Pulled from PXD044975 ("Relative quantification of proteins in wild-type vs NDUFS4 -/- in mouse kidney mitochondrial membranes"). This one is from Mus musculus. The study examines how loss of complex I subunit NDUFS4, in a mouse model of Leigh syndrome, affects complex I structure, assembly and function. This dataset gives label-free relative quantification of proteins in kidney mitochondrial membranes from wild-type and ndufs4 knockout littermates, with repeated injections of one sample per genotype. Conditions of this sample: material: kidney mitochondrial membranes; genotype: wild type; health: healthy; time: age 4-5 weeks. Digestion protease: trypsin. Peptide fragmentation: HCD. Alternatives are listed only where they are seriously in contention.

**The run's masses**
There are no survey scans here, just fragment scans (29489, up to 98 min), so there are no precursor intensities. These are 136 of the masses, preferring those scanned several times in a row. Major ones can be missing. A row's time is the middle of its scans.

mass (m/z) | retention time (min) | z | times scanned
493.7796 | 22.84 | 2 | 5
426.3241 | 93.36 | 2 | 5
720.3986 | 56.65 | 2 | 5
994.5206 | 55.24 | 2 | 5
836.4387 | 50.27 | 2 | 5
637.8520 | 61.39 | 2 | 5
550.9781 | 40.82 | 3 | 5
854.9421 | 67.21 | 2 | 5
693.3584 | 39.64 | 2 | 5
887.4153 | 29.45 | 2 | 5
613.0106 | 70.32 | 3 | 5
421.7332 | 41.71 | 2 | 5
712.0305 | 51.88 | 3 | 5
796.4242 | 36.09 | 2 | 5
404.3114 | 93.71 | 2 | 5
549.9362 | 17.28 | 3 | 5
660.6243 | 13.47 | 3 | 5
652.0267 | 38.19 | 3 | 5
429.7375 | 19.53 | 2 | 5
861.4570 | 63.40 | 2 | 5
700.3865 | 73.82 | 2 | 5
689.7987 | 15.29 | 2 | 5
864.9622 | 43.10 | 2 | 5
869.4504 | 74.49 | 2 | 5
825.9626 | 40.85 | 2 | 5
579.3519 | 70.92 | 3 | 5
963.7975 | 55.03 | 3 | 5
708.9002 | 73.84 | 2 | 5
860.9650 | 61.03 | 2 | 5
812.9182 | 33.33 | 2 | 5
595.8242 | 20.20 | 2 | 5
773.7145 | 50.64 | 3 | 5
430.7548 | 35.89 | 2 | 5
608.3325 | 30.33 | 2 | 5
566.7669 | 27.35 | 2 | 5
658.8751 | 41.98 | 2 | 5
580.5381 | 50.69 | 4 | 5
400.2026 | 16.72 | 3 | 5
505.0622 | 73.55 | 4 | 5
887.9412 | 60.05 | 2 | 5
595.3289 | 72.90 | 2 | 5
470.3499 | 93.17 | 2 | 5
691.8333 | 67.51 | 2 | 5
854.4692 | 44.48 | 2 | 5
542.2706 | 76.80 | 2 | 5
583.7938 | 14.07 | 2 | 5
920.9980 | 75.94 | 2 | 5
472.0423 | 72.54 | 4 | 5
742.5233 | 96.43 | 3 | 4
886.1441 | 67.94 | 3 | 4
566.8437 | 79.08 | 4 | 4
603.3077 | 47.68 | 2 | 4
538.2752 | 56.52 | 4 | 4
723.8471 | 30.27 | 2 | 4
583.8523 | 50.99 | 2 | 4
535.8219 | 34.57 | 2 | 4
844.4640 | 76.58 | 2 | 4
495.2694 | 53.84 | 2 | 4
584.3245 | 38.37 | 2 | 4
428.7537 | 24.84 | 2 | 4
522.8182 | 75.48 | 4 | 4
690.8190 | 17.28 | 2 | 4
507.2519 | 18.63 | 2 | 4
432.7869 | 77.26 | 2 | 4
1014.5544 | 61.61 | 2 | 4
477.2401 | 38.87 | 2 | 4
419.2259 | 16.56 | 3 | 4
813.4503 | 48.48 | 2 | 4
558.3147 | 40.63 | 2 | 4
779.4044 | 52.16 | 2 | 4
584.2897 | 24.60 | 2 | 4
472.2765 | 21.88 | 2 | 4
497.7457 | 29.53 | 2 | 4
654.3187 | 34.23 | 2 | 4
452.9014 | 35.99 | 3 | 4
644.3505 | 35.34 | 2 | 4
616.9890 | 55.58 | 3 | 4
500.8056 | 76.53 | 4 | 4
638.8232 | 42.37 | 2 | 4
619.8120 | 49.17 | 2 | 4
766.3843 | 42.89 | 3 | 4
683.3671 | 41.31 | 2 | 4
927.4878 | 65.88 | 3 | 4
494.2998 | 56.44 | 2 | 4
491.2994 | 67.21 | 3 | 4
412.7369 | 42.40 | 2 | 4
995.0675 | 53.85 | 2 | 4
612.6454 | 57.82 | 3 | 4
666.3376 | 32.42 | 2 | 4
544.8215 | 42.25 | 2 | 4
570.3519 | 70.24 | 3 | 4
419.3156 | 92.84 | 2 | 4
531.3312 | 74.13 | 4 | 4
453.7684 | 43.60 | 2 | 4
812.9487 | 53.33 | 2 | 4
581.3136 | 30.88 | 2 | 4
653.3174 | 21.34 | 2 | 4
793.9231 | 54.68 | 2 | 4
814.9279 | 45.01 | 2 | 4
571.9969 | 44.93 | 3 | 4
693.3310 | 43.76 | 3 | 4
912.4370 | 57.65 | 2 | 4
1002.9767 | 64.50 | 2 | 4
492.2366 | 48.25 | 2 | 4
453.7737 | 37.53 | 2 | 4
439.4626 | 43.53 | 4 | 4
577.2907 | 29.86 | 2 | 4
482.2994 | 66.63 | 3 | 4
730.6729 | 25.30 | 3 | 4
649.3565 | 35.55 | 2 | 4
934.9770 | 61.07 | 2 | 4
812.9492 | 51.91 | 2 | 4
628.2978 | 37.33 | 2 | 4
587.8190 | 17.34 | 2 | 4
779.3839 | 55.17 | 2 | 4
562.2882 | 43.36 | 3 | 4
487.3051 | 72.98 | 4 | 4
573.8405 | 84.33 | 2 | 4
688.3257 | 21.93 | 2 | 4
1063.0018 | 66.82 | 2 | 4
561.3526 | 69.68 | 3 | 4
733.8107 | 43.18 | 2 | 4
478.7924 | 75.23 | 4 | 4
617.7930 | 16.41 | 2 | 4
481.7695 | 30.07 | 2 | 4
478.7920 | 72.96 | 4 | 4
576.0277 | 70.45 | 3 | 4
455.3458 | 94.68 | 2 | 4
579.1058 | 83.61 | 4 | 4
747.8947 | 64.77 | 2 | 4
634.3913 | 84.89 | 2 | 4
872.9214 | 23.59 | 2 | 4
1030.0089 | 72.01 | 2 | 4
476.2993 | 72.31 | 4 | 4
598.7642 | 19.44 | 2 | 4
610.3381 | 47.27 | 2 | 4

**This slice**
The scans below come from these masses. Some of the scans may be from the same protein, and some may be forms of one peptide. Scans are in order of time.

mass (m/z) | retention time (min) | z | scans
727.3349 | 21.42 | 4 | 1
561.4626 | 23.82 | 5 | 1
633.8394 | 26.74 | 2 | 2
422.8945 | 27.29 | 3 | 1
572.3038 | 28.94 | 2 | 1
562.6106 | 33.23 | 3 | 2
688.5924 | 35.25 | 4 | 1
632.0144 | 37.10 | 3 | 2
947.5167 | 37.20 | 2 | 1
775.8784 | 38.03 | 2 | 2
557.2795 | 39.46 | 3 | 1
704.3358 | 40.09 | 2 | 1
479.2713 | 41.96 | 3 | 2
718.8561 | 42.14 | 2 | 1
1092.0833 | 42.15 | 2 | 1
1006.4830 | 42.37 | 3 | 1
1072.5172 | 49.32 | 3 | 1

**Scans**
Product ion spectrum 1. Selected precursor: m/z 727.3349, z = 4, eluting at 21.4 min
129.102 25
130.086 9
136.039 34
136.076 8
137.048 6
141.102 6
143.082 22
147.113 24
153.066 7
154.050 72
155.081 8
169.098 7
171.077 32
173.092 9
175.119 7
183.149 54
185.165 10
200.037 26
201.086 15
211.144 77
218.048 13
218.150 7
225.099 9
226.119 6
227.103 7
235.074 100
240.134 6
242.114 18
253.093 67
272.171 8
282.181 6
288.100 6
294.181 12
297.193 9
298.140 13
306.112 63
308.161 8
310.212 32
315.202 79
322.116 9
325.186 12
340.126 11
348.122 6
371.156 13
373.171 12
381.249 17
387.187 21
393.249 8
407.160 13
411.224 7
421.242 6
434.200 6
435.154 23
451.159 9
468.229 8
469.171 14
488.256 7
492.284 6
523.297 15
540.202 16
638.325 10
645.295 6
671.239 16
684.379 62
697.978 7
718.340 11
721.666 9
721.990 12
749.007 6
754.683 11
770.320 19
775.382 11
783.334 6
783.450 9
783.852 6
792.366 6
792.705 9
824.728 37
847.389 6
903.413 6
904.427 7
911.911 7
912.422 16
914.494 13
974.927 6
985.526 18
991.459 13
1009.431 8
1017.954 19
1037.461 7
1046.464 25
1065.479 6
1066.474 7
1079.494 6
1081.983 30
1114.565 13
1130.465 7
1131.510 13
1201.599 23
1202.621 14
Peaks accounted for: 147.113 -> y1 +K; 218.150 -> y2 +A; 315.202 -> y3 +P; 523.297 -> y5 +AH; 638.325 -> y6 +D; 775.382 -> y7 +H; 904.427 -> y8 +E; 991.459 -> y9 +S; 847.389 -> y16^2; 911.911 -> y17^2 +E; 1017.954 -> y19^2 +PD; 1046.464 -> y20^2 +G; 697.978 -> y20^3; 1081.983 -> y21^2 +A; 1131.510 -> y22^2 +V; 754.683 -> y22^3; 824.728 -> y24^3 +PL; 235.074 -> b2 +SM[+15.9949]; 306.112 -> b3 +A; 435.154 -> b4 +E; 645.295 -> b6 +PL; 1066.474 -> b21^2; 129.102 -> y1-H2O; 130.086 -> y1-NH3; 297.193 -> y3-H2O; 1009.431 -> y19-NH3^2; 1037.461 -> y20-H2O^2; 171.077 -> b2-CH4SO; 242.114 -> b3-CH4SO; 288.100 -> b3-H2O; 371.156 -> b4-CH4SO; 407.160 -> a4; 226.119 -> AGP internal; 298.140 -> AEP internal; 310.212 -> PLV internal; 325.186 -> VAGP internal; 348.122 -> M[+15.9949]AE internal; 373.171 -> DEK internal; 381.249 -> PLVA internal; 411.224 -> AEPL internal; 469.171 -> SEHD internal
Peptide: SM[+15.9949]AEPLVAGPDEKGETSAESEHDAHPAK [99%]
Source protein: Na(+)/H(+) exchange regulatory cofactor NHE-RF3 (Pdzk1, Q9JIL4)

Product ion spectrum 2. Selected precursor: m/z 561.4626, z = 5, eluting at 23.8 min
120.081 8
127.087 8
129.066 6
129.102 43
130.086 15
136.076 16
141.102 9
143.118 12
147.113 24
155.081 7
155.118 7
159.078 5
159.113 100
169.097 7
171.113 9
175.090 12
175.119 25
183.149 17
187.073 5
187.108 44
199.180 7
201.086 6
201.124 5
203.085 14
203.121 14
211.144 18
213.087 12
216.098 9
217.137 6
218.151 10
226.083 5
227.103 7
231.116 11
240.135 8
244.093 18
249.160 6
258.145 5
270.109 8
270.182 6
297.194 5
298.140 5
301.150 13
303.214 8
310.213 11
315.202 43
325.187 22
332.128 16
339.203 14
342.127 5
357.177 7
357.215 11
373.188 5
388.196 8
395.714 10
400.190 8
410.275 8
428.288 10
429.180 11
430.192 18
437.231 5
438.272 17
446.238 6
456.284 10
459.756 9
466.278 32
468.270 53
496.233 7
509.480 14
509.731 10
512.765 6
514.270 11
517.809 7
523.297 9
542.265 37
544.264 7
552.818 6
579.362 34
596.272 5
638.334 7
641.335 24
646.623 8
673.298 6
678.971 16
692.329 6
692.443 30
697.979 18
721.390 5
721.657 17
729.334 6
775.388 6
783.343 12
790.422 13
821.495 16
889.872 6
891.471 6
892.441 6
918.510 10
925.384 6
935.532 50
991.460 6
Against scan 1, this peptide measures about 103.03 Da lighter. The peaks in common include scan 1's y1, y2, y3, y5, y7, y9 and y20^3. Moved by the same mass: that scan's b4 to 332.128 (b3 here), b6 to 542.265 (b5 here).
Peaks accounted for: 147.113 -> y1 +K; 218.151 -> y2 +A; 315.202 -> y3 +P; 523.297 -> y5 +AH; 775.388 -> y7 +HD; 388.196 -> y7^2; 991.460 -> y9 +SE; 496.233 -> y9^2; 596.272 -> y11^2 +AE; 783.343 -> y15^2; 646.623 -> y18^3 +DEK; 678.971 -> y19^3 +P; 697.979 -> y20^3 +G; 721.657 -> y21^3 +A; 203.085 -> b2 +MA; 332.128 -> b3 +E; 429.180 -> b4 +P; 542.265 -> b5 +L; 641.335 -> b6 +V; 129.102 -> y1-H2O; 130.086 -> y1-NH3; 201.124 -> y2-NH3; 297.194 -> y3-H2O; 175.090 -> a2; 514.270 -> a5; 270.109 -> GPD internal; 298.140 -> AEP internal; 310.213 -> PLV internal; 325.187 -> VAGP internal; 342.127 -> PDE internal; 430.192 -> DEKG internal; 438.272 -> PLVAG internal
Peptide: MAEPLVAGPDEKGETSAESEHDAHPAK [99%]
Source protein: Na(+)/H(+) exchange regulatory cofactor NHE-RF3 (Pdzk1, Q9JIL4)

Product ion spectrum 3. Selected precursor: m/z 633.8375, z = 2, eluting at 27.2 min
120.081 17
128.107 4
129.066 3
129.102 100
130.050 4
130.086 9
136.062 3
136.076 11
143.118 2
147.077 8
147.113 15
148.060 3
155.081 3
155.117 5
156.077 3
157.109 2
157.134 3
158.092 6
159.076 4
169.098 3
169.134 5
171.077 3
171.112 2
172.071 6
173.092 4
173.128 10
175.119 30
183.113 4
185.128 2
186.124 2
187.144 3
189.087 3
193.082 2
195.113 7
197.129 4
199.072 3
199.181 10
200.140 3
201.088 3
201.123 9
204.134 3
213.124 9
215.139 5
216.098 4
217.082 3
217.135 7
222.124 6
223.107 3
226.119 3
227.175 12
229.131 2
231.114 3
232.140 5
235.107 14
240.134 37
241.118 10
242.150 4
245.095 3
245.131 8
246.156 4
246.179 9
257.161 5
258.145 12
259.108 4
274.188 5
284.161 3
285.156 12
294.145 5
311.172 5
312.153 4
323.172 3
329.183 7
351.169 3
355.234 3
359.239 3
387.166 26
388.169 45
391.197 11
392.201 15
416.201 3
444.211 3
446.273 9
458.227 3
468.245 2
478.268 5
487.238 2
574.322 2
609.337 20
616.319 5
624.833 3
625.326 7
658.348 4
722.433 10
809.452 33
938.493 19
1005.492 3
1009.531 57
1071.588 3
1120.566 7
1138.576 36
Peaks accounted for: 175.119 -> y1 +R; 246.156 -> y2 +A; 359.239 -> y3 +L; 446.273 -> y4 +S; 609.337 -> y5 +Y; 809.452 -> y7 +SI; 938.493 -> y8 +E; 1009.531 -> y9 +A; 1138.576 -> y10 +E; 258.145 -> b2 +KE; 329.183 -> b3 +A; 458.227 -> b4 +E; 658.348 -> b6 +SI; 157.109 -> y1-H2O; 158.092 -> y1-NH3; 229.131 -> y2-NH3; 1120.566 -> y10-H2O; 240.134 -> b2-H2O; 241.118 -> b2-NH3; 311.172 -> b3-H2O; 312.153 -> b3-NH3; 624.833 -> parent-H2O^2; 625.326 -> parent-NH3^2; 136.076 -> Y immonium
Peptide: KEAESIYSLAR [99%]
Source protein: Na(+)/H(+) exchange regulatory cofactor NHE-RF3 (Pdzk1, Q9JIL4)

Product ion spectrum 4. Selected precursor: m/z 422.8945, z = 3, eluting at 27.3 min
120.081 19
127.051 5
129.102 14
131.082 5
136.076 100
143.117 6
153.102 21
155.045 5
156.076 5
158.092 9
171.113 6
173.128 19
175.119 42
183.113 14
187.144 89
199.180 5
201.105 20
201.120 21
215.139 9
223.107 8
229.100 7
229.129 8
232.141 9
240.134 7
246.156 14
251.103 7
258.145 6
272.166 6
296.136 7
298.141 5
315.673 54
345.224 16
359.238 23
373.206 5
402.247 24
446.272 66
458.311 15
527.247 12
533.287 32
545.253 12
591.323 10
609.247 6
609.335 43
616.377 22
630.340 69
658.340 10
Same neutral mass as scan 3, in a different charge state and at about the same time. Recurring here: scan 3's b2, b6, y1, y2, y3, y4 and y5.
Peaks accounted for: 175.119 -> y1 +R; 246.156 -> y2 +A; 359.238 -> y3 +L; 446.272 -> y4 +S; 609.335 -> y5 +Y; 258.145 -> b2 +KE; 545.253 -> b5 +AES; 658.340 -> b6 +I; 158.092 -> y1-NH3; 229.129 -> y2-NH3; 591.323 -> y5-H2O; 240.134 -> b2-H2O; 527.247 -> b5-H2O; 136.076 -> Y immonium
Peptide: KEAESIYSLAR [99%]
Source protein: Na(+)/H(+) exchange regulatory cofactor NHE-RF3 (Pdzk1, Q9JIL4)

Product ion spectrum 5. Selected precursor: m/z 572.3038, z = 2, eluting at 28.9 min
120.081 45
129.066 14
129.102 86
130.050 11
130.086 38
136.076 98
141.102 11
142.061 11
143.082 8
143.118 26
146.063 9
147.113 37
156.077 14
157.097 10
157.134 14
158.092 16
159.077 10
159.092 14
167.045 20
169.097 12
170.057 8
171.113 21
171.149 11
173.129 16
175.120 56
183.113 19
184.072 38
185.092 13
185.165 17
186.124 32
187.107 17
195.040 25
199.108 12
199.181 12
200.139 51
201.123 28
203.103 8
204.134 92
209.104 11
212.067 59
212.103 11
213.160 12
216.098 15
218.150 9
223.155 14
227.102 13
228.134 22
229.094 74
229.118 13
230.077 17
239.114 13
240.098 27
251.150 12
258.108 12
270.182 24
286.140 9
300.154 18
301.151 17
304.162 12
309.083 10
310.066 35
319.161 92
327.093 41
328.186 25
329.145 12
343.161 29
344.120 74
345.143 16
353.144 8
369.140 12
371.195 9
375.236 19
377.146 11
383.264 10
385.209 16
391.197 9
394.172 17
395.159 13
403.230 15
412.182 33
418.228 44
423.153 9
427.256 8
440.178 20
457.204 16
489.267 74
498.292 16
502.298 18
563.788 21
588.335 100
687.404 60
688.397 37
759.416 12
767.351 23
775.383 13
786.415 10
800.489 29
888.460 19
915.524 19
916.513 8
Peaks accounted for: 147.113 -> y1 +K; 204.134 -> y2 +G; 319.161 -> y3 +N[+0.9840]; 418.228 -> y4 +V; 489.267 -> y5 +A; 588.335 -> y6 +V; 687.404 -> y7 +V; 800.489 -> y8 +L; 915.524 -> y9 +D; 229.094 -> b2 +NN; 344.120 -> b3 +D; 457.204 -> b4 +L; 129.102 -> y1-H2O; 130.086 -> y1-NH3; 186.124 -> y2-H2O; 187.107 -> y2-NH3; 301.151 -> y3-H2O; 212.067 -> b2-NH3; 327.093 -> b3-NH3; 440.178 -> b4-NH3; 563.788 -> parent-NH3^2; 270.182 -> VVA internal; 286.140 -> AVN[+0.9840] internal; 328.186 -> DLV internal; 343.161 -> NDL internal; 383.264 -> LVVA internal; 385.209 -> VAVN[+0.9840] internal; 427.256 -> DLVV internal
Peptide: NNDLVVAVN[+0.9840]GK [99%]
Source protein: Na(+)/H(+) exchange regulatory cofactor NHE-RF3 (Pdzk1, Q9JIL4)

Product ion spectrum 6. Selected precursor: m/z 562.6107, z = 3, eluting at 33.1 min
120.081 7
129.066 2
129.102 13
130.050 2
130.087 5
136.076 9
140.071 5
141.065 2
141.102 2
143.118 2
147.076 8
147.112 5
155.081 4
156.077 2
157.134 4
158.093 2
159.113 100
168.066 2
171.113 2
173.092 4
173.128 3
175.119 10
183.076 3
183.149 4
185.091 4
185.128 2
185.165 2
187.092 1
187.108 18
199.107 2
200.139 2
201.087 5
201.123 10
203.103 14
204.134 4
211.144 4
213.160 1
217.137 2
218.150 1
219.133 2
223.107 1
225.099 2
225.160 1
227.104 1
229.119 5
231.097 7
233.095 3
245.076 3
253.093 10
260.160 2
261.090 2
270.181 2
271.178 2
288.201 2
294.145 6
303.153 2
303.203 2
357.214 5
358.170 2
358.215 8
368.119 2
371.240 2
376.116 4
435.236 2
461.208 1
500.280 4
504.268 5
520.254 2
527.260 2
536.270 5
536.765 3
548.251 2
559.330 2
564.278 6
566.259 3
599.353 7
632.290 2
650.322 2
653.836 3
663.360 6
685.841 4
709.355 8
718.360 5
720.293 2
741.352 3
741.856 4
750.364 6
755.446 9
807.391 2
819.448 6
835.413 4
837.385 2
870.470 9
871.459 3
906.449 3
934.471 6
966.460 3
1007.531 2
Peaks accounted for: 175.119 -> y1 +R; 288.201 -> y2 +I; 435.236 -> y3 +M[+15.9949]; 564.278 -> y4 +E; 663.360 -> y5 +V; 819.448 -> y7 +GV; 934.471 -> y8 +D; 536.270 -> y9^2 +H; 650.322 -> y11^2 +LD; 685.841 -> y12^2 +A; 750.364 -> y13^2 +E; 187.108 -> b2 +SV; 500.280 -> b5 +EAL; 158.093 -> y1-NH3; 271.178 -> y2-NH3; 371.240 -> y3-CH4SO; 599.353 -> y5-CH4SO; 755.446 -> y7-CH4SO; 870.470 -> y8-CH4SO; 1007.531 -> y9-CH4SO; 504.268 -> y9-CH4SO^2; 527.260 -> y9-H2O^2; 718.360 -> y13-CH4SO^2; 741.352 -> y13-H2O^2; 741.856 -> y13-NH3^2; 159.113 -> a2; 368.119 -> DHD internal
Peptide: SVEALDHDGVVEM[+15.9949]IR [99%]
Source protein: Na(+)/H(+) exchange regulatory cofactor NHE-RF3 (Pdzk1, Q9JIL4)

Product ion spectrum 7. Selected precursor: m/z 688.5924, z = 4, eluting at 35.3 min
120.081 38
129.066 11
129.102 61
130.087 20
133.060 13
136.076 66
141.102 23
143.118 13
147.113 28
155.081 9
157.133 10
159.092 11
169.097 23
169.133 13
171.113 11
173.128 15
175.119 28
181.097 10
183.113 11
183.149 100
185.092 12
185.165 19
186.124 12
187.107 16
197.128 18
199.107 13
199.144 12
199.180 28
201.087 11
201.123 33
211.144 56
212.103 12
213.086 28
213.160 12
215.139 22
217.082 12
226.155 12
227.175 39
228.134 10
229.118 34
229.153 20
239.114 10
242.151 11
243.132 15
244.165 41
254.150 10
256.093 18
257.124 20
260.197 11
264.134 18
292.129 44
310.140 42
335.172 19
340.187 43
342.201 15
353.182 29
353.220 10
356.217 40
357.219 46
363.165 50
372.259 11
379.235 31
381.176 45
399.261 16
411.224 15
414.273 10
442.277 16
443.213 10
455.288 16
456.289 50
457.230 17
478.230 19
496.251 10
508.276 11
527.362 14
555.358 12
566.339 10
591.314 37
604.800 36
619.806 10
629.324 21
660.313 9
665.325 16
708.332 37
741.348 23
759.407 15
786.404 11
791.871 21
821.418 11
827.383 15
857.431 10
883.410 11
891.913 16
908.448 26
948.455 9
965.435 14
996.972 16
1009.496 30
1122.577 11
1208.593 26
Peaks accounted for: 147.113 -> y1 +K; 244.165 -> y2 +P; 372.259 -> y3 +K; 566.339 -> y5 +GH; 1208.593 -> y11; 604.800 -> y11^2; 741.348 -> y14^2 +GSE; 791.871 -> y15^2 +T; 827.383 -> y16^2 +A; 891.913 -> y17^2 +E; 948.455 -> y18^2 +L; 996.972 -> y19^2 +P; 213.086 -> b2 +[+26.0157]-EG; 310.140 -> b3 +P; 381.176 -> b4 +A; 478.230 -> b5 +P; 591.314 -> b6 +I; 759.407 -> b8 +PA; 129.102 -> y1-H2O; 130.087 -> y1-NH3; 226.155 -> y2-H2O; 660.313 -> y12-H2O^2; 292.129 -> b3-H2O; 363.165 -> b4-H2O; 185.092 -> a2; 353.182 -> a4; 340.187 -> PLE internal; 379.235 -> PAPI internal; 411.224 -> APLE internal; 508.276 -> PAPLE internal
Peptide: [+26.0157]-EGPAPIPAPLEATGSEPTEDAEGHKPK [90%]
Source protein: Na(+)/H(+) exchange regulatory cofactor NHE-RF3 (Pdzk1, Q9JIL4)

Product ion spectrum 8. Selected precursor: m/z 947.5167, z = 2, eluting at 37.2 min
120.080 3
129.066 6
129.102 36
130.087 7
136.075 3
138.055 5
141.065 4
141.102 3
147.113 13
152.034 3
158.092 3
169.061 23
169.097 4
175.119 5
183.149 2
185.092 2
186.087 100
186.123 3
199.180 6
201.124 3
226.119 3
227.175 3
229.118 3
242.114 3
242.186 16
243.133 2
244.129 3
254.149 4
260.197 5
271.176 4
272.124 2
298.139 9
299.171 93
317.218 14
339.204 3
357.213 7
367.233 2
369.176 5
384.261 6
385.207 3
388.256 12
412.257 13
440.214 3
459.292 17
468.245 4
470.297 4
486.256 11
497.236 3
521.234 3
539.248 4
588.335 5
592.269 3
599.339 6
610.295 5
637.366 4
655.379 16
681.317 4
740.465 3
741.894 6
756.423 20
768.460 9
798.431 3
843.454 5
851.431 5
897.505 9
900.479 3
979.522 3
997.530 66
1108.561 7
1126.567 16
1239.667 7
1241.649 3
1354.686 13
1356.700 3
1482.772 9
Peaks accounted for: 147.113 -> y1 +K; 260.197 -> y2 +L; 317.218 -> y3 +G; 388.256 -> y4 +A; 459.292 -> y5 +A; 588.335 -> y6 +E; 756.423 -> y8 +PA; 843.454 -> y9 +S; 900.479 -> y10 +G; 997.530 -> y11 +P; 1126.567 -> y12 +E; 1239.667 -> y13 +I; 1354.686 -> y14 +D; 1482.772 -> y15 +K; 741.894 -> y15^2; 798.431 -> y16^2 +I; 186.087 -> b2 +GQ; 299.171 -> b3 +I; 412.257 -> b4 +I; 655.379 -> b6 +KD; 768.460 -> b7 +I; 897.505 -> b8 +E; 129.102 -> y1-H2O; 130.087 -> y1-NH3; 242.186 -> y2-H2O; 979.522 -> y11-H2O; 1108.561 -> y12-H2O; 169.061 -> b2-NH3; 637.366 -> b6-H2O; 158.092 -> a2; 271.176 -> a3; 384.261 -> a4; 740.465 -> a7; 129.066 -> AG internal; 141.102 -> PA-CO internal; 169.097 -> PA internal; 185.092 -> SP internal; 199.180 -> II-CO internal; 201.124 -> DI-CO internal; 227.175 -> II internal; 229.118 -> DI internal; 242.114 -> PGS internal; 243.133 -> IE internal; 244.129 -> KD internal; 272.124 -> AEA internal; 298.139 -> PAE internal; 357.213 -> IKD internal; 369.176 -> PAEA internal; 440.214 -> PAEAA internal; 470.297 -> IIKD internal; 486.256 -> KDIE internal; 497.236 -> PAEAAG internal; 539.248 -> PGSPAE internal
Peptide: GQIIKDIEPGSPAEAAGLK [99%]
Source protein: Na(+)/H(+) exchange regulatory cofactor NHE-RF3 (Pdzk1, Q9JIL4)

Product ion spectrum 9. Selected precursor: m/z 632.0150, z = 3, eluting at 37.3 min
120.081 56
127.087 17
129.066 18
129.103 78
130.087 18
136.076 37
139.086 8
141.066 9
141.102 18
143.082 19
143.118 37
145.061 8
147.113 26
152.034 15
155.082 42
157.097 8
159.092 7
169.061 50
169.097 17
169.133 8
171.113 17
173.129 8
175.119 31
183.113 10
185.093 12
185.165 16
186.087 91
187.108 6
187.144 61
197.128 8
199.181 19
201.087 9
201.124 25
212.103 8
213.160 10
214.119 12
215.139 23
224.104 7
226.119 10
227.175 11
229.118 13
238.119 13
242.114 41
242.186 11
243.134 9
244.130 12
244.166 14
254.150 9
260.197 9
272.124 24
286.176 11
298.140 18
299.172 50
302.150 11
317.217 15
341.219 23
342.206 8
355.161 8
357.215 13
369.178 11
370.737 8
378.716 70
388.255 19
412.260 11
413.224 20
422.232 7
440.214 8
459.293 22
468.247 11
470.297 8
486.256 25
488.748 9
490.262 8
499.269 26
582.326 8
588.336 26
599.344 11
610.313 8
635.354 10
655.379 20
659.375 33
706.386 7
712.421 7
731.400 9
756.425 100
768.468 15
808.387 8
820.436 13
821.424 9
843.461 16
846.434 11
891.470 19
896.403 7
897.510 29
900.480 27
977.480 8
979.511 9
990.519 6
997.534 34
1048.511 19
Same neutral mass as scan 8, at another charge and at about the same time. Shared peaks include that scan's y3, y4, y5, y6, y8, y9, y10 and y11.
Peaks accounted for: 147.113 -> y1 +K; 260.197 -> y2 +L; 317.217 -> y3 +G; 388.255 -> y4 +A; 459.293 -> y5 +A; 588.336 -> y6 +E; 659.375 -> y7 +A; 756.425 -> y8 +P; 378.716 -> y8^2; 843.461 -> y9 +S; 422.232 -> y9^2; 900.480 -> y10 +G; 997.534 -> y11 +P; 499.269 -> y11^2; 186.087 -> b2 +GQ; 299.172 -> b3 +I; 412.260 -> b4 +I; 655.379 -> b6 +KD; 768.468 -> b7 +I; 897.510 -> b8 +E; 129.103 -> y1-H2O; 130.087 -> y1-NH3; 242.186 -> y2-H2O; 413.224 -> y9-H2O^2; 490.262 -> y11-H2O^2; 169.061 -> b2-NH3; 224.104 -> PGS-H2O internal; 242.114 -> PGS internal; 272.124 -> AEA internal; 298.140 -> PAE internal; 357.215 -> IKD internal; 369.178 -> PAEA internal; 440.214 -> PAEAA internal; 470.297 -> IIKD internal; 486.256 -> KDIE internal
Peptide: GQIIKDIEPGSPAEAAGLK [99%]
Source protein: Na(+)/H(+) exchange regulatory cofactor NHE-RF3 (Pdzk1, Q9JIL4)

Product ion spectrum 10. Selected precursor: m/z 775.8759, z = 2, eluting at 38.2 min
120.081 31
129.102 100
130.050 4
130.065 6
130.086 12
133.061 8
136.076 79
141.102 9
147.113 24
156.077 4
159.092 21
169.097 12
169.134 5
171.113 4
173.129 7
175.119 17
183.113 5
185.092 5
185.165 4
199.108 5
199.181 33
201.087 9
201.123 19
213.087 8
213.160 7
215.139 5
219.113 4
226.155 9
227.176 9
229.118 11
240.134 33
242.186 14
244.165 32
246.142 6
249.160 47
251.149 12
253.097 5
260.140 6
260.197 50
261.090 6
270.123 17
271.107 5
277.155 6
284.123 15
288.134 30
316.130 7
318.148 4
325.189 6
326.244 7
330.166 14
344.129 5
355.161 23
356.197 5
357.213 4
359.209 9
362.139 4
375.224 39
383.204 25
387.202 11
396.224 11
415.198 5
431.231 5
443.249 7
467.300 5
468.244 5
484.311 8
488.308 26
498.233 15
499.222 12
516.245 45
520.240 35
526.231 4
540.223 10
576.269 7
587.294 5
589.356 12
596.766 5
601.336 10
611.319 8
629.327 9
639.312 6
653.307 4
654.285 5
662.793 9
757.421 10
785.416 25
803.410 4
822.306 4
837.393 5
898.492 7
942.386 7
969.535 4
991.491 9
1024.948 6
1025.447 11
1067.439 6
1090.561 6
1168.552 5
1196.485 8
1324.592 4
Peaks accounted for: 133.061 -> y1 +N; 246.142 -> y2 +L; 383.204 -> y3 +H; 587.294 -> y5 +GF; 837.393 -> y7 +SY; 1067.439 -> y9 +DD; 1196.485 -> y10 +E; 1324.592 -> y11 +K; 662.793 -> y11^2; 227.176 -> b2 +LL; 484.311 -> b4 +KE; 1168.552 -> b10; 653.307 -> b11^2 +H; 229.118 -> y2-NH3; 654.285 -> y11-NH3^2; 576.269 -> b10-NH3^2; 199.181 -> a2; 120.081 -> F immonium; 136.076 -> Y immonium
Peptide: LLKEDDSYGFHLN [80%]
Source protein: Na(+)/H(+) exchange regulatory cofactor NHE-RF3 (Pdzk1, Q9JIL4), if the peptide is right

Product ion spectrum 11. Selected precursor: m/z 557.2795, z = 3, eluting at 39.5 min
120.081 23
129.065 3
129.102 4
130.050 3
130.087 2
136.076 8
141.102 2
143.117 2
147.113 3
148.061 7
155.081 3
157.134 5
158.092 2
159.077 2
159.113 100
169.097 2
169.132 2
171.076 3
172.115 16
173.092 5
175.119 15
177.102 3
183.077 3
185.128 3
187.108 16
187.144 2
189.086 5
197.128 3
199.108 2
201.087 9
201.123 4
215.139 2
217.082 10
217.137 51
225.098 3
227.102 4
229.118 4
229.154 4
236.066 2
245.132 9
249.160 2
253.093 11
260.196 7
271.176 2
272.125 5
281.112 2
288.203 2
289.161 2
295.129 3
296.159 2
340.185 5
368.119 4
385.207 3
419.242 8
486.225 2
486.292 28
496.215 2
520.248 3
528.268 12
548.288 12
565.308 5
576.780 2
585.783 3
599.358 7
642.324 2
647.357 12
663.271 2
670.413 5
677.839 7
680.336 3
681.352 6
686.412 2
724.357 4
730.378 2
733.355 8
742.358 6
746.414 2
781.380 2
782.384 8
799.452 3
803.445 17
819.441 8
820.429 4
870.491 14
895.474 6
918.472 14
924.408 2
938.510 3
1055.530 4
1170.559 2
Relative to scan 6, this peptide measures about 15.99 Da lighter. Recurring here: that scan's b2, y1 and y2. Moved by the same mass: scan 6's y3 to 419.242, y4 to 548.288, y5 to 647.357, y7 to 803.445, y8 to 918.472.
Peaks accounted for: 175.119 -> y1 +R; 288.203 -> y2 +I; 419.242 -> y3 +M; 548.288 -> y4 +E; 647.357 -> y5 +V; 803.445 -> y7 +GV; 918.472 -> y8 +D; 1055.530 -> y9 +H; 528.268 -> y9^2; 1170.559 -> y10 +D; 585.783 -> y10^2; 642.324 -> y11^2 +L; 677.839 -> y12^2 +A; 742.358 -> y13^2 +E; 187.108 -> b2 +SV; 924.408 -> b9; 158.092 -> y1-NH3; 271.176 -> y2-NH3; 576.780 -> y10-H2O^2; 733.355 -> y13-H2O^2; 169.097 -> b2-H2O; 159.113 -> a2; 272.125 -> DGV internal; 368.119 -> DHD internal; 385.207 -> GVVE internal
Peptide: SVEALDHDGVVEMIR [99%]
Source protein: Na(+)/H(+) exchange regulatory cofactor NHE-RF3 (Pdzk1, Q9JIL4)
Probable second peptide in the scan: MIAEAIPELK, charge 2, m/z 557.81; its peaks: 147.113 -> y1; 245.132 -> b2; 260.196 -> y2; 486.292 -> y4; 670.413 -> y6; 799.452 -> y7; 870.491 -> y8

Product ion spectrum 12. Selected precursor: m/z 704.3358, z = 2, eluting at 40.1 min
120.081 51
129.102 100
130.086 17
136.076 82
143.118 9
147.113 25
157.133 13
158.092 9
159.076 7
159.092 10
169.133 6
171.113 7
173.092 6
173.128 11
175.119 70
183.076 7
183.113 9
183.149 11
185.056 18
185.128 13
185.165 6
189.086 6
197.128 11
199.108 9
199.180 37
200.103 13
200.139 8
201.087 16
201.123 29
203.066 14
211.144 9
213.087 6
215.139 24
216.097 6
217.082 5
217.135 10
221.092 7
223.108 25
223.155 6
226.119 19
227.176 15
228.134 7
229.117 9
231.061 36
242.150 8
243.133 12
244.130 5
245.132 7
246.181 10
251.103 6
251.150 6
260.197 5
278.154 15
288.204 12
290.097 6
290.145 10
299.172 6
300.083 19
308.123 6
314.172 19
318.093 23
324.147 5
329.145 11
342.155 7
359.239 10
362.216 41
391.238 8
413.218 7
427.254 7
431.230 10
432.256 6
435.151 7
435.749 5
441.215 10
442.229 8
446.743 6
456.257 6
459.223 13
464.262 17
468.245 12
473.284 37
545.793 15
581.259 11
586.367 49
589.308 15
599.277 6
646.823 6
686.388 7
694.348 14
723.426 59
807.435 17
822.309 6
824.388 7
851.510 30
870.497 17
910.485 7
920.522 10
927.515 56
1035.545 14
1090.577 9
Peaks accounted for: 175.119 -> y1 +R; 288.204 -> y2 +I; 359.239 -> y3 +A; 473.284 -> y4 +N; 586.367 -> y5 +L; 723.426 -> y6 +H; 362.216 -> y6^2; 870.497 -> y7 +F; 435.749 -> y7^2; 927.515 -> y8 +G; 464.262 -> y8^2; 1090.577 -> y9 +Y; 545.793 -> y9^2; 589.308 -> y10^2 +S; 646.823 -> y11^2 +D; 231.061 -> b2 +DD; 318.093 -> b3 +S; 822.309 -> b7; 158.092 -> y1-NH3; 456.257 -> y4-NH3; 910.485 -> y8-NH3; 300.083 -> b3-H2O; 203.066 -> a2; 290.097 -> a3; 157.133 -> AI-CO internal; 185.128 -> AI internal; 200.139 -> LN-CO internal; 221.092 -> YG internal; 223.108 -> SY-CO internal; 223.155 -> HL-CO internal; 228.134 -> LN internal; 251.103 -> SY internal; 251.150 -> HL internal; 299.172 -> LNA internal; 308.123 -> SYG internal; 342.155 -> GFH internal; 120.081 -> F immonium; 136.076 -> Y immonium
Peptide: DDSYGFHLNAIR [99%]
Source protein: Na(+)/H(+) exchange regulatory cofactor NHE-RF3 (Pdzk1, Q9JIL4)

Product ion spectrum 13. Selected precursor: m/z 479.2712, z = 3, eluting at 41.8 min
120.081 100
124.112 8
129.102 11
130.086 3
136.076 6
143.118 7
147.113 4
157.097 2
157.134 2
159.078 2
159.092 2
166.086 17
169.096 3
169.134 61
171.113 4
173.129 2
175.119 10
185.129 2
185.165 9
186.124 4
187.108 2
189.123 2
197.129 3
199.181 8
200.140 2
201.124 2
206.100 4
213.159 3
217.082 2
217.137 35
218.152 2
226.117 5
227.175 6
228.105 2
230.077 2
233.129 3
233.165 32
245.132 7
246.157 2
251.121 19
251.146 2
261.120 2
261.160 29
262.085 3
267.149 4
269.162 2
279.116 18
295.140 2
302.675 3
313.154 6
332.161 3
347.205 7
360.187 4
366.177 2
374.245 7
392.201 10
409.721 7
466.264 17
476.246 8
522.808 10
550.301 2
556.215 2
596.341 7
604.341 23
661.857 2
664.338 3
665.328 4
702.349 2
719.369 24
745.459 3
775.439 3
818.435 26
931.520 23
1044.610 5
Peaks accounted for: 175.119 -> y1 +R; 246.157 -> y2 +A; 347.205 -> y3 +T; 476.246 -> y4 +E; 604.341 -> y5 +K; 302.675 -> y5^2; 719.369 -> y6 +D; 360.187 -> y6^2; 818.435 -> y7 +V; 409.721 -> y7^2; 931.520 -> y8 +L; 466.264 -> y8^2; 1044.610 -> y9 +L; 522.808 -> y9^2; 596.341 -> y10^2 +F; 661.857 -> y11^2 +M; 245.132 -> b2 +IM; 392.201 -> b3 +F; 702.349 -> y6-NH3; 217.137 -> a2; 185.165 -> LV-CO internal; 199.181 -> LL-CO internal; 213.159 -> LV internal; 227.175 -> LL internal; 233.165 -> FL-CO internal; 251.121 -> MF-CO internal; 261.160 -> FL internal; 279.116 -> MF internal; 374.245 -> FLL internal; 120.081 -> F immonium
Peptide: IMFLLVDKETAR [99%]
Source protein: Na(+)/H(+) exchange regulatory cofactor NHE-RF3 (Pdzk1, Q9JIL4)

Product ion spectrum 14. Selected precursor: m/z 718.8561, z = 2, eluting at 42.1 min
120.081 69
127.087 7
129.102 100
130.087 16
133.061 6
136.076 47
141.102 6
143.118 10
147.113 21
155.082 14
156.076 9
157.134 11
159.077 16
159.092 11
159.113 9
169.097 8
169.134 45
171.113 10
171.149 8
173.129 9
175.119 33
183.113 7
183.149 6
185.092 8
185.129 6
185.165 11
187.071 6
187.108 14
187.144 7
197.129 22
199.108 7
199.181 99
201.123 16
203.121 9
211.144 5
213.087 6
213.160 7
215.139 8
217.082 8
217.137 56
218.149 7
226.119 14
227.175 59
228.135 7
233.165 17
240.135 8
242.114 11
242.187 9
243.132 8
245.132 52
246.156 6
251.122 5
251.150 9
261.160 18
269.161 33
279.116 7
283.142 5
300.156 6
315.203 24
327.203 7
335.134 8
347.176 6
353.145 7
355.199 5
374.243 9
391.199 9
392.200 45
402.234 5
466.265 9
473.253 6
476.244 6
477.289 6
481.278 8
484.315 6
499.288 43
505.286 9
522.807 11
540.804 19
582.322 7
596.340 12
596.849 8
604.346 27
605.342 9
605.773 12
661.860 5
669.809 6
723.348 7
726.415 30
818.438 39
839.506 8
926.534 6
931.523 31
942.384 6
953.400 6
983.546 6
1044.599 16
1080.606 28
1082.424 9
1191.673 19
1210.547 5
Peaks accounted for: 269.161 -> y2 +HL; 473.253 -> y4 +GF; 723.348 -> y6 +SY; 953.400 -> y8 +DD; 1210.547 -> y10 +KE; 605.773 -> y10^2; 227.175 -> b2 +LL; 484.315 -> b4 +KE; 251.150 -> y2-H2O; 582.322 -> b5-NH3; 392.200 -> b7-H2O^2; 199.181 -> a2; 120.081 -> F immonium; 136.076 -> Y immonium
Peptide: LLKEDDSYGFHL [60%]
Source protein: Na(+)/H(+) exchange regulatory cofactor NHE-RF3 (Pdzk1, Q9JIL4), if the peptide is right

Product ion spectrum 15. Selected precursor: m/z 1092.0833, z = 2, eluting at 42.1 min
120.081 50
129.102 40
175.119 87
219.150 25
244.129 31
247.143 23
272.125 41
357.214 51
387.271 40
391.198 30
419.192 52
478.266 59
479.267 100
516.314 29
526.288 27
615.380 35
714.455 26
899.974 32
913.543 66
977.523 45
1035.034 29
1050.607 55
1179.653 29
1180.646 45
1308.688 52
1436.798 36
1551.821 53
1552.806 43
Peaks accounted for: 175.119 -> y1 +R; 387.271 -> y3 +LV; 516.314 -> y4 +E; 615.380 -> y5 +V; 714.455 -> y6 +V; 913.543 -> y8 +AQ; 1050.607 -> y9 +H; 1179.653 -> y10 +E; 1308.688 -> y11 +E; 1436.798 -> y12 +K; 1551.821 -> y13 +D; 977.523 -> y17^2; 1035.034 -> y18^2 +N[+0.9840]; 219.150 -> VF-CO internal; 244.129 -> DK internal; 247.143 -> VF internal; 272.125 -> N[+0.9840]GV internal; 419.192 -> N[+0.9840]GVF internal; 120.081 -> F immonium; 1180.646 -> y10 M+1
Peptide: IN[+0.9840]GVFVDKEEHAQVVELVR as its M+1 isotope [90%]
Source protein: Na(+)/H(+) exchange regulatory cofactor NHE-RF3 (Pdzk1, Q9JIL4)

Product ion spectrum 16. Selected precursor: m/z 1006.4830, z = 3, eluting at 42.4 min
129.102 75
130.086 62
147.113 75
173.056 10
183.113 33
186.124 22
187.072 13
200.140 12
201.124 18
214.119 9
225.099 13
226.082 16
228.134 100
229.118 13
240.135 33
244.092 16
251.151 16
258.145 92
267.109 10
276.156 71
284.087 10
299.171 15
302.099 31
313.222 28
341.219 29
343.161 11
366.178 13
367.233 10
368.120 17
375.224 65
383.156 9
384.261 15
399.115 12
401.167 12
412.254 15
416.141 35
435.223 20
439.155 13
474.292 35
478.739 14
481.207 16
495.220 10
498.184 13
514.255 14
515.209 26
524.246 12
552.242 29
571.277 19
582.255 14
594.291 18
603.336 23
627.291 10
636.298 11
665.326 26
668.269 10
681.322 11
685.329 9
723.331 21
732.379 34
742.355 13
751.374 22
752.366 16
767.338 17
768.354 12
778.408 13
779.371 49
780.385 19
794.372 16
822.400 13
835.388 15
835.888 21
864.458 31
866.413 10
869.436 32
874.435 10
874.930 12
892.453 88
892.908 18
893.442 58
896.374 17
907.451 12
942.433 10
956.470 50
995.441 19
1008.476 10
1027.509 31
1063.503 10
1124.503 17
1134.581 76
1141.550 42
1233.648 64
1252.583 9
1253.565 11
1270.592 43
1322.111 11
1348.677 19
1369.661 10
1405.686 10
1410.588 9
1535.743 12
Peaks accounted for: 147.113 -> y1 +K; 276.156 -> y2 +E; 375.224 -> y3 +V; 474.292 -> y4 +V; 603.336 -> y5 +E; 732.379 -> y6 +E; 869.436 -> y7 +H; 435.223 -> y7^2; 956.470 -> y8 +S; 478.739 -> y8^2; 1027.509 -> y9 +A; 514.255 -> y9^2; 1141.550 -> y10 +N; 571.277 -> y10^2; 1270.592 -> y11 +E; 1369.661 -> y12 +V; 685.329 -> y12^2; 742.355 -> y13^2 +N; 835.388 -> y15^2 +GE; 892.908 -> y16^2 +N[+0.9840]; 942.433 -> y17^2 +V; 1063.503 -> y19^2 +IE; 228.134 -> b3 +AGV; 341.219 -> b4 +L; 412.254 -> b5 +A; 779.371 -> b8 +DDH; 892.453 -> b9 +L; 1134.581 -> b11 +IE; 1233.648 -> b12 +V; 1348.677 -> b13 +N[+0.9840]; 1405.686 -> b14 +G; 874.435 -> b17^2 +ENV; 1322.111 -> b25^2; 129.102 -> y1-H2O; 130.086 -> y1-NH3; 258.145 -> y2-H2O; 1252.583 -> y11-H2O; 1253.565 -> y11-NH3; 627.291 -> y11-NH3^2; 200.140 -> a3; 313.222 -> a4; 384.261 -> a5; 751.374 -> a8; 864.458 -> a9; 173.056 -> N[+0.9840]G internal; 186.124 -> NV-CO internal; 187.072 -> AD internal; 201.124 -> EV-CO internal; 214.119 -> NV internal; 225.099 -> SH internal; 226.082 -> EN-H2O internal; 229.118 -> EV internal; 244.092 -> EN internal; 251.151 -> HL internal; 267.109 -> HE internal; 302.099 -> ADD internal; 343.161 -> ENV internal; 366.178 -> DHL internal; 368.120 -> DDH internal; 401.167 -> EVN[+0.9840]G internal; 416.141 -> N[+0.9840]GEN internal; 439.155 -> ADDH internal; 481.207 -> DDHL internal; 495.220 -> HEEV internal; 835.888 -> y15^2 M+1; 874.930 -> b17^2 M+1
Peptide: AGVLADDHLIEVN[+0.9840]GENVENASHEEVVEK [99%]
Source protein: Na(+)/H(+) exchange regulatory cofactor NHE-RF3 (Pdzk1, Q9JIL4)

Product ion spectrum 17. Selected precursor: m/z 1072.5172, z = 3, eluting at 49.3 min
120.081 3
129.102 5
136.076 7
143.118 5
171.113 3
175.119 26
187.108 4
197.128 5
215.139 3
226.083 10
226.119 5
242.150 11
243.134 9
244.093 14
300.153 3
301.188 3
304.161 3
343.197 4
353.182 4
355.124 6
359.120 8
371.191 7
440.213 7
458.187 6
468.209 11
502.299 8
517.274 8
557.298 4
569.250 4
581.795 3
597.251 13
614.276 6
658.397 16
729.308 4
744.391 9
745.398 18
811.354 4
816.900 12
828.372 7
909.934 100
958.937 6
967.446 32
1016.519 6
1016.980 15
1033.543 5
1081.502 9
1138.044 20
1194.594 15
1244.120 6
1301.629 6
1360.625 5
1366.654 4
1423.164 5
Peaks accounted for: 175.119 -> y1 +R; 304.161 -> y2 +E; 502.299 -> y4 +VV; 658.397 -> y5 +R; 1033.543 -> y8 +PYD; 517.274 -> y8^2; 581.795 -> y9^2 +E; 816.900 -> y13^2; 909.934 -> y15^2 +GE; 967.446 -> y16^2 +N[+0.9840]; 1016.980 -> y17^2 +V; 1081.502 -> y18^2 +E; 1138.044 -> y19^2 +I; 1194.594 -> y20^2 +I; 1244.120 -> y21^2 +V; 1301.629 -> y22^2 +D; 1423.164 -> y24^2 +NE; 242.150 -> b3 +AGL; 371.191 -> b4 +E; 614.276 -> b6 +NE; 729.308 -> b7 +D; 828.372 -> b8 +V; 1016.519 -> y8-NH3; 958.937 -> y16-NH3^2; 353.182 -> b4-H2O; 468.209 -> b5-NH3; 597.251 -> b6-NH3; 343.197 -> a4; 143.118 -> GL-CO internal; 171.113 -> GL internal; 215.139 -> LE-CO internal; 226.083 -> EN-H2O internal; 243.134 -> LE internal; 244.093 -> EN internal; 300.153 -> GLE internal; 359.120 -> NED internal; 458.187 -> NEDV internal; 136.076 -> Y immonium
Peptide: AGLENEDVIIEVN[+0.9840]GENVQEEPYDRVVER [99%]
Source protein: Na(+)/H(+) exchange regulatory cofactor NHE-RF3 (Pdzk1, Q9JIL4)

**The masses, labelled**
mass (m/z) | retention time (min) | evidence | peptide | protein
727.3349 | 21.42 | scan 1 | SM[+15.9949]AEPLVAGPDEKGETSAESEHDAHPAK | Pdzk1
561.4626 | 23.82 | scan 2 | MAEPLVAGPDEKGETSAESEHDAHPAK | Pdzk1
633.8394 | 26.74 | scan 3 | KEAESIYSLAR | Pdzk1
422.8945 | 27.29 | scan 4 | KEAESIYSLAR | Pdzk1
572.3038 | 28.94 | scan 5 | NNDLVVAVN[+0.9840]GK | Pdzk1
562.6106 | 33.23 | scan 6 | SVEALDHDGVVEM[+15.9949]IR | Pdzk1
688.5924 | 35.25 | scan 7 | [+26.0157]-EGPAPIPAPLEATGSEPTEDAEGHKPK | Pdzk1
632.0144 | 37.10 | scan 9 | GQIIKDIEPGSPAEAAGLK | Pdzk1
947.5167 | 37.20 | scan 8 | GQIIKDIEPGSPAEAAGLK | Pdzk1
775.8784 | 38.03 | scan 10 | LLKEDDSYGFHLN (uncertain) | Pdzk1, if the peptide is right
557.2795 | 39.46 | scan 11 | SVEALDHDGVVEMIR | Pdzk1
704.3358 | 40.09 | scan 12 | DDSYGFHLNAIR | Pdzk1
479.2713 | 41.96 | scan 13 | IMFLLVDKETAR | Pdzk1
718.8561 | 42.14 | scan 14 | LLKEDDSYGFHL (uncertain) | Pdzk1, if the peptide is right
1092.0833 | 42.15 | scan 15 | IN[+0.9840]GVFVDKEEHAQVVELVR as its M+1 isotope | Pdzk1
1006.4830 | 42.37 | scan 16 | AGVLADDHLIEVN[+0.9840]GENVENASHEEVVEK | Pdzk1
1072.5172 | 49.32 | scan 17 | AGLENEDVIIEVN[+0.9840]GENVQEEPYDRVVER | Pdzk1

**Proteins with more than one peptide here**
- Scans 1, 2, 3, 4, 5, 6, 7, 8, 9, 11, 12, 13, 15, 16 and 17: 12 peptides of Na(+)/H(+) exchange regulatory cofactor NHE-RF3 (Pdzk1, Q9JIL4). These scans cover residues 58-76, 172-199, 207-218, 265-309, 322-332, 351-377, 385-396, 415-442 and 473-500 of its 519 residues. Scans 10 and 14 may belong here too.